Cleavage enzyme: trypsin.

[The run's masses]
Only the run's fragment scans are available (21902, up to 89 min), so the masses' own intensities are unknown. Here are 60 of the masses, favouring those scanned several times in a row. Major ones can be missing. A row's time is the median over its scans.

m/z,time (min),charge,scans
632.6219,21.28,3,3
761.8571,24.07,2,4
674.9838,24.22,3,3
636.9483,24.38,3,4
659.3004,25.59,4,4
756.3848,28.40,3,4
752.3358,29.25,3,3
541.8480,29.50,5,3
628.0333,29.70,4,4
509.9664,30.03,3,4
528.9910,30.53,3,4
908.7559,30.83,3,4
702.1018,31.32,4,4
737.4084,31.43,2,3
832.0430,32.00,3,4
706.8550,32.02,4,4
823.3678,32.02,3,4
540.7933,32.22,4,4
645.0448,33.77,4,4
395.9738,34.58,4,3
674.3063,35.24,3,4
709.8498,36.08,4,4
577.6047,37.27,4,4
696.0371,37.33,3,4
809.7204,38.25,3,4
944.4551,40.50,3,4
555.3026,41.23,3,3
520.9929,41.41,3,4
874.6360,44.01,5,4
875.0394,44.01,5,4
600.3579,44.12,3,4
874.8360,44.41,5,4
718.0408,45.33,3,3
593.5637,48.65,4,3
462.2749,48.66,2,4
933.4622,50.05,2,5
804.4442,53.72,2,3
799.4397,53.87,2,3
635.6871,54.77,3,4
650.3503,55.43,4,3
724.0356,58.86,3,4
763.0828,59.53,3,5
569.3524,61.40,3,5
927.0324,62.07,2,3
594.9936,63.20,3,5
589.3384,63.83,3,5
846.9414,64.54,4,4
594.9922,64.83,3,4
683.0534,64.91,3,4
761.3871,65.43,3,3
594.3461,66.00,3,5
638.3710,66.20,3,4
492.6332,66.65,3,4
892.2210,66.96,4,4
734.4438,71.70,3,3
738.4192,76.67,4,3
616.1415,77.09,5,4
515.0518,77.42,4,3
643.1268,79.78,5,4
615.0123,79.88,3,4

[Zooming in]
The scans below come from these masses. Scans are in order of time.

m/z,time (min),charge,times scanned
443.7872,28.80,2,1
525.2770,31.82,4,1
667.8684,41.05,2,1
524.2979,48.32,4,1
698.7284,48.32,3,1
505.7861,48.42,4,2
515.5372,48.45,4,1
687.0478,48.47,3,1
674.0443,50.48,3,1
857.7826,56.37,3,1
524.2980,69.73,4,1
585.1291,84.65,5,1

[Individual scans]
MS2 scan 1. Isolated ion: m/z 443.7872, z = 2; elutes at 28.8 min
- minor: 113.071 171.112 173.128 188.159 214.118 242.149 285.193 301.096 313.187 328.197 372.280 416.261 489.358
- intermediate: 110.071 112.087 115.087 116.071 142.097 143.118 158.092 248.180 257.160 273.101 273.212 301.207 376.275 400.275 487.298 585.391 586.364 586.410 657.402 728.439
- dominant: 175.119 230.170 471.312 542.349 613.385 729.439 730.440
Possible identities:
* [+229.1629]-AVAAAVR, fairly high
Peak assignments: 175.119 is y1 | 416.261 is y4 | 487.298 is y5 | 586.364 is y6 | 301.207 is b1 | 400.275 is b2 | 471.312 is b3 | 542.349 is b4 | 613.385 is b5 | 158.092 is y1-NH3 | 257.160 is y2-NH3 | 328.197 is y3-NH3 | 273.212 is a1 | 372.280 is a2 | 585.391 is a5 | 143.118 is VA-CO internal | 171.112 is VA internal | 214.118 is AAA internal | 242.149 is VAA internal | 313.187 is VAAA internal | 112.087 is immonium R-NH3 | 230.170 is tag ion

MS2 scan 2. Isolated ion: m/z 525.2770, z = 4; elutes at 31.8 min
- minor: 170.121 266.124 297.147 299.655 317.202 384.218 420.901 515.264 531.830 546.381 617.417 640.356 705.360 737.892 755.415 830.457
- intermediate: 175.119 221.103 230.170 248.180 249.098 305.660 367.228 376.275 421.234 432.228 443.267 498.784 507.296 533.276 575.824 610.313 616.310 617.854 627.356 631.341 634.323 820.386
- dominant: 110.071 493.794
Possible identities:
* [+229.1629]-SDTTADQHQLQALRER, high
Peak assignments: 175.119 is y1 | 443.267 is y7++ | 507.296 is y8++ | 575.824 is y9++ | 384.218 is y9+++ | 317.202 is b1 | 432.228 is b2 | 533.276 is b3 | 634.323 is b4 | 705.360 is b5 | 820.386 is b6 | 627.356 is y5-NH3 | 755.415 is y6-NH3 | 498.784 is y8-NH3++ | 631.341 is y10-NH3++ | 515.264 is b3-H2O | 616.310 is b4-H2O | 266.124 is QH internal | 110.071 is immonium H | 230.170 is tag ion

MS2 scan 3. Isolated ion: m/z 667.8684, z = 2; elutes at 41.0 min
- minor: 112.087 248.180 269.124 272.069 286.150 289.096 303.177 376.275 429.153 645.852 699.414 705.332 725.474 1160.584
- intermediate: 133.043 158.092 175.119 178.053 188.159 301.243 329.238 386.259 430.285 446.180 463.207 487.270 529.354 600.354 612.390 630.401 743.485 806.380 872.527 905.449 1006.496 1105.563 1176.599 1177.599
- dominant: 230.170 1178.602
Possible identities:
* [+229.1629]-VTVTLEC[+57.0215]QR, high
Peak assignments: 175.119 is y1 | 303.177 is y2 | 463.207 is y3 | 705.332 is y5 | 806.380 is y6 | 905.449 is y7 | 1006.496 is y8 | 329.238 is b1 | 430.285 is b2 | 529.354 is b3 | 630.401 is b4 | 743.485 is b5 | 872.527 is b6 | 158.092 is y1-NH3 | 286.150 is y2-NH3 | 446.180 is y3-NH3 | 612.390 is b4-H2O | 725.474 is b5-H2O | 301.243 is a1 | 289.096 is C[+57.0215]Q internal | 112.087 is immonium R-NH3 | 133.043 is immonium C(cam) | 230.170 is tag ion

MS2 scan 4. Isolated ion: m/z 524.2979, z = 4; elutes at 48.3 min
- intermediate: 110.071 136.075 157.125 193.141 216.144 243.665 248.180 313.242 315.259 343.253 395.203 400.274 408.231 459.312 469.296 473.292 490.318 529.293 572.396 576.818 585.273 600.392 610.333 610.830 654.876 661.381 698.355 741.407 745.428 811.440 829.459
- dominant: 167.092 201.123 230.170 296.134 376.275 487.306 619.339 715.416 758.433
Possible identities:
* [+229.1629]-IGSLDNITH[+57.0215]VPGGGNK[+229.1629], medium
Peak assignments: 376.275 is y1 | 490.318 is y2 | 661.381 is y5 | 758.433 is y6 | 576.818 is y9++ | 343.253 is b1 | 400.274 is b2 | 487.306 is b3 | 600.392 is b4 | 715.416 is b5 | 829.459 is b6 | 619.339 is b9++ | 473.292 is y2-NH3 | 741.407 is y6-NH3 | 469.296 is b3-H2O | 610.333 is b9-H2O++ | 610.830 is b9-NH3++ | 315.259 is a1 | 459.312 is a3 | 572.396 is a4 | 201.123 is SL internal | 296.134 is TH[+57.0215] internal | 395.203 is TH[+57.0215]V internal | 110.071 is immonium H | 230.170 is tag ion

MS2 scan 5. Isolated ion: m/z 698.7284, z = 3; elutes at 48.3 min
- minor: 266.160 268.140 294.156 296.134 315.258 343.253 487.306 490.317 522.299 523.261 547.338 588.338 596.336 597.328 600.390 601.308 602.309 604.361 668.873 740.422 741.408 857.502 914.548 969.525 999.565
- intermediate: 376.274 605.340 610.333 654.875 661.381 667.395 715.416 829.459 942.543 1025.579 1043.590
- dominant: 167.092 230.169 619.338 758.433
Possible identities:
* [+229.1629]-IGSLDNITH[+57.0215]VPGGGNK[+229.1629], fairly high
Peak assignments: 376.274 is y1 | 490.317 is y2 | 547.338 is y3 | 604.361 is y4 | 661.381 is y5 | 758.433 is y6 | 857.502 is y7 | 343.253 is b1 | 487.306 is b3 | 600.390 is b4 | 715.416 is b5 | 829.459 is b6 | 942.543 is b7 | 1043.590 is b8 | 619.338 is b9++ | 668.873 is b10++ | 741.408 is y6-NH3 | 1025.579 is b8-H2O | 610.333 is b9-H2O++ | 315.258 is a1 | 914.548 is a7 | 266.160 is H[+57.0215]V-CO internal | 268.140 is TH[+57.0215]-CO internal | 294.156 is H[+57.0215]V internal | 296.134 is TH[+57.0215] internal | 523.261 is NITH[+57.0215] internal | 230.169 is tag ion

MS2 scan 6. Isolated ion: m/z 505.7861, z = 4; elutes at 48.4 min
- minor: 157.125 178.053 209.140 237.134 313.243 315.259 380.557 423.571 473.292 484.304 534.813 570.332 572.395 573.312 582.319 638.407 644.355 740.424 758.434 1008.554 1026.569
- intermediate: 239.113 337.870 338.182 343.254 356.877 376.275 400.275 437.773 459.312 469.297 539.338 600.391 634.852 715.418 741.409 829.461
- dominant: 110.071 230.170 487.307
Possible identities:
* [+229.1629]-IGSLDNITHVPGGGN[-17.0265]K[+229.1629], low
* [+229.1629]-IGSLDN[-17.0265]ITHVPGGGNK[+229.1629], very low
Peak assignments under the best match: 376.275 is y1 | 473.292 is y2 | 644.355 is y5 | 741.409 is y6 | 343.254 is b1 | 400.275 is b2 | 487.307 is b3 | 600.391 is b4 | 715.418 is b5 | 829.461 is b6 | 469.297 is b3-H2O | 1026.569 is b8-NH3 | 582.319 is b9-NH3++ | 315.259 is a1 | 459.312 is a3 | 572.395 is a4 | 209.140 is HV-CO internal | 237.134 is HV internal | 239.113 is TH internal | 338.182 is THV internal | 110.071 is immonium H | 230.170 is tag ion

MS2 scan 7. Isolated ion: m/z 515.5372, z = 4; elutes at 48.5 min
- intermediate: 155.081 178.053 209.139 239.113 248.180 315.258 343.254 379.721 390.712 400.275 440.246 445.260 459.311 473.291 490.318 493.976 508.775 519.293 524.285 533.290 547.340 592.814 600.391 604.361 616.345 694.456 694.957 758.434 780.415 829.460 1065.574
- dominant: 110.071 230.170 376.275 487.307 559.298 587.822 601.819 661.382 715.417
Possible identities: none found

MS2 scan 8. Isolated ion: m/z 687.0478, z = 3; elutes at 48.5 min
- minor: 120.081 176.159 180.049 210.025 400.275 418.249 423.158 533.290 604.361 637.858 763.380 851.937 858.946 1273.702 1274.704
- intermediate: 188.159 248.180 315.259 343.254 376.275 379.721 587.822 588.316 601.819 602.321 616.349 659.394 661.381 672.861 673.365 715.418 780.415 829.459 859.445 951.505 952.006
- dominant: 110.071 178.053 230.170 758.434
Possible identities: none found

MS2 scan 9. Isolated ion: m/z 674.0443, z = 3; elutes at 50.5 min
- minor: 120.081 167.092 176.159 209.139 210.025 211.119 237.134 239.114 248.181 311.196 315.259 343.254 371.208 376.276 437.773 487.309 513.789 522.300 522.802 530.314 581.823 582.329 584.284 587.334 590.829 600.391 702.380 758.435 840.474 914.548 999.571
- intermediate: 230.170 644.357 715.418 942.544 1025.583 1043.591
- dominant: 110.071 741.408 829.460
Against scan 5, this peptide measures about 74.05 Da lighter. Recurring here: scan 5's b1, b3, b4, b5, b6, b7, b8 and y1. Shifted by that mass: scan 5's y4 to 530.314 (y3 here), y5 to 587.334 (y4 here).
Possible identities:
* [+229.1629]-IGSLDNITHVPGGGN[-17.0265]K[+229.1629], medium
Peak assignments: 376.276 is y1 | 530.314 is y3 | 587.334 is y4 | 644.357 is y5 | 741.408 is y6 | 371.208 is y6++ | 840.474 is y7 | 343.254 is b1 | 487.309 is b3 | 600.391 is b4 | 715.418 is b5 | 829.460 is b6 | 942.544 is b7 | 1043.591 is b8 | 590.829 is b9++ | 1025.583 is b8-H2O | 581.823 is b9-H2O++ | 315.259 is a1 | 914.548 is a7 | 209.139 is HV-CO internal | 211.119 is TH-CO internal | 237.134 is HV internal | 239.114 is TH internal | 110.071 is immonium H | 230.170 is tag ion | 582.329 is b9-H2O++ isotope

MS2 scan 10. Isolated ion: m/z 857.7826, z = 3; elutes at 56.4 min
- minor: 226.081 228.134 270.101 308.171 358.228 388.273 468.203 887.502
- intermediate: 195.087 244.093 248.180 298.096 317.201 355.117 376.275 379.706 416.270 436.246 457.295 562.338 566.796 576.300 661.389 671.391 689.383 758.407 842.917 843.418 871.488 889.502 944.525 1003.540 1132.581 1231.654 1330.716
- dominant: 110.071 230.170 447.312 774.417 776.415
Possible identities:
* [+229.1629]-SVC[+57.0215]ISINEVVC[+57.0215]HGIPDDAK[+229.1629], high
Peak assignments: 376.275 is y1 | 447.312 is y2 | 562.338 is y3 | 774.417 is y5 | 887.502 is y6 | 944.525 is y7 | 317.201 is b1 | 416.270 is b2 | 576.300 is b3 | 689.383 is b4 | 776.415 is b5 | 889.502 is b6 | 1003.540 is b7 | 1132.581 is b8 | 1231.654 is b9 | 1330.716 is b10 | 842.917 is b13++ | 758.407 is b5-H2O | 871.488 is b6-H2O | 388.273 is a2 | 661.389 is a4 | 195.087 is HG internal | 226.081 is NE-H2O internal | 228.134 is IN internal | 244.093 is NE internal | 270.101 is C[+57.0215]H-CO internal | 298.096 is C[+57.0215]H internal | 308.171 is HGI internal | 355.117 is C[+57.0215]HG internal | 468.203 is C[+57.0215]HGI internal | 110.071 is immonium H | 230.170 is tag ion | 843.418 is b13++ isotope

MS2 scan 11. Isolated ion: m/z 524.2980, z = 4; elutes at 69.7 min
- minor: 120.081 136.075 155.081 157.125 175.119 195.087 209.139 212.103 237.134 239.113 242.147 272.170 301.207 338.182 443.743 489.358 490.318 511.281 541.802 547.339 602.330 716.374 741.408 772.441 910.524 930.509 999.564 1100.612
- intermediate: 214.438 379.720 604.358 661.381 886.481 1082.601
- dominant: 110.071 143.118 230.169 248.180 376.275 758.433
Same neutral mass as scan 5, at another charge, but 21 min later. A modification may sit on another residue here, which would move the fragments between the two sites. The peaks in common include scan 5's y1, y2, y3, y4, y5 and y6.
Possible identities:
* [+229.1629]-IGSLD[+57.0215]NITHVPGGGNK[+229.1629], medium
Peak assignments: 376.275 is y1 | 490.318 is y2 | 547.339 is y3 | 604.358 is y4 | 661.381 is y5 | 758.433 is y6 | 379.720 is y6++ | 772.441 is b5 | 886.481 is b6 | 999.564 is b7 | 1100.612 is b8 | 741.408 is y6-NH3 | 1082.601 is b8-H2O | 155.081 is PG internal | 209.139 is HV-CO internal | 212.103 is PGG internal | 237.134 is HV internal | 239.113 is TH internal | 338.182 is THV internal | 110.071 is immonium H | 230.169 is tag ion

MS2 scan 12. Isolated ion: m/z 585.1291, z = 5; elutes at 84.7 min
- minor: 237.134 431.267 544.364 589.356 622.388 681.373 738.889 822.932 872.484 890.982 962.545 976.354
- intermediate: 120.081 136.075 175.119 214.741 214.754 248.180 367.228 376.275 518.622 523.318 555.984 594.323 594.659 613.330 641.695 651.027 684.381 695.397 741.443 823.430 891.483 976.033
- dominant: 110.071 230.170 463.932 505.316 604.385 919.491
Possible identities:
* [+229.1629]-RDATFK[+229.1629]PDYLDGLVMHVEK[+229.1629], high
Peak assignments: 376.275 is y1 | 505.316 is y2 | 604.385 is y3 | 741.443 is y4 | 872.484 is y5 | 589.356 is b6++ | 695.397 is b8++ | 463.932 is b8+++ | 555.984 is b10+++ | 890.982 is b11++ | 594.323 is b11+++ | 919.491 is b12++ | 613.330 is b12+++ | 976.033 is b13++ | 651.027 is b13+++ | 237.134 is HV internal | 110.071 is immonium H | 120.081 is immonium F | 136.075 is immonium Y | 230.170 is tag ion | 594.659 is b11+++ isotope | 891.483 is b11++ isotope

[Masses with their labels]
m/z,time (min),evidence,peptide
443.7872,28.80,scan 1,[+229.1629]-AVAAAVR
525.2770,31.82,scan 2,[+229.1629]-SDTTADQHQLQALRER
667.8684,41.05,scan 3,[+229.1629]-VTVTLEC[+57.0215]QR
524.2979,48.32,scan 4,[+229.1629]-IGSLDNITH[+57.0215]VPGGGNK[+229.1629] (uncertain)
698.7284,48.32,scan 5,[+229.1629]-IGSLDNITH[+57.0215]VPGGGNK[+229.1629]
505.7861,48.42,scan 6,[+229.1629]-IGSLDNITHVPGGGN[-17.0265]K[+229.1629] (only a guess)
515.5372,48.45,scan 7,not assigned
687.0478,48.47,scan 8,not assigned
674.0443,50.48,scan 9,[+229.1629]-IGSLDNITHVPGGGN[-17.0265]K[+229.1629] (uncertain)
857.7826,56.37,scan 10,[+229.1629]-SVC[+57.0215]ISINEVVC[+57.0215]HGIPDDAK[+229.1629]
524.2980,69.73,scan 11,[+229.1629]-IGSLD[+57.0215]NITHVPGGGNK[+229.1629] (uncertain)
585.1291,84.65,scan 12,[+229.1629]-RDATFK[+229.1629]PDYLDGLVMHVEK[+229.1629]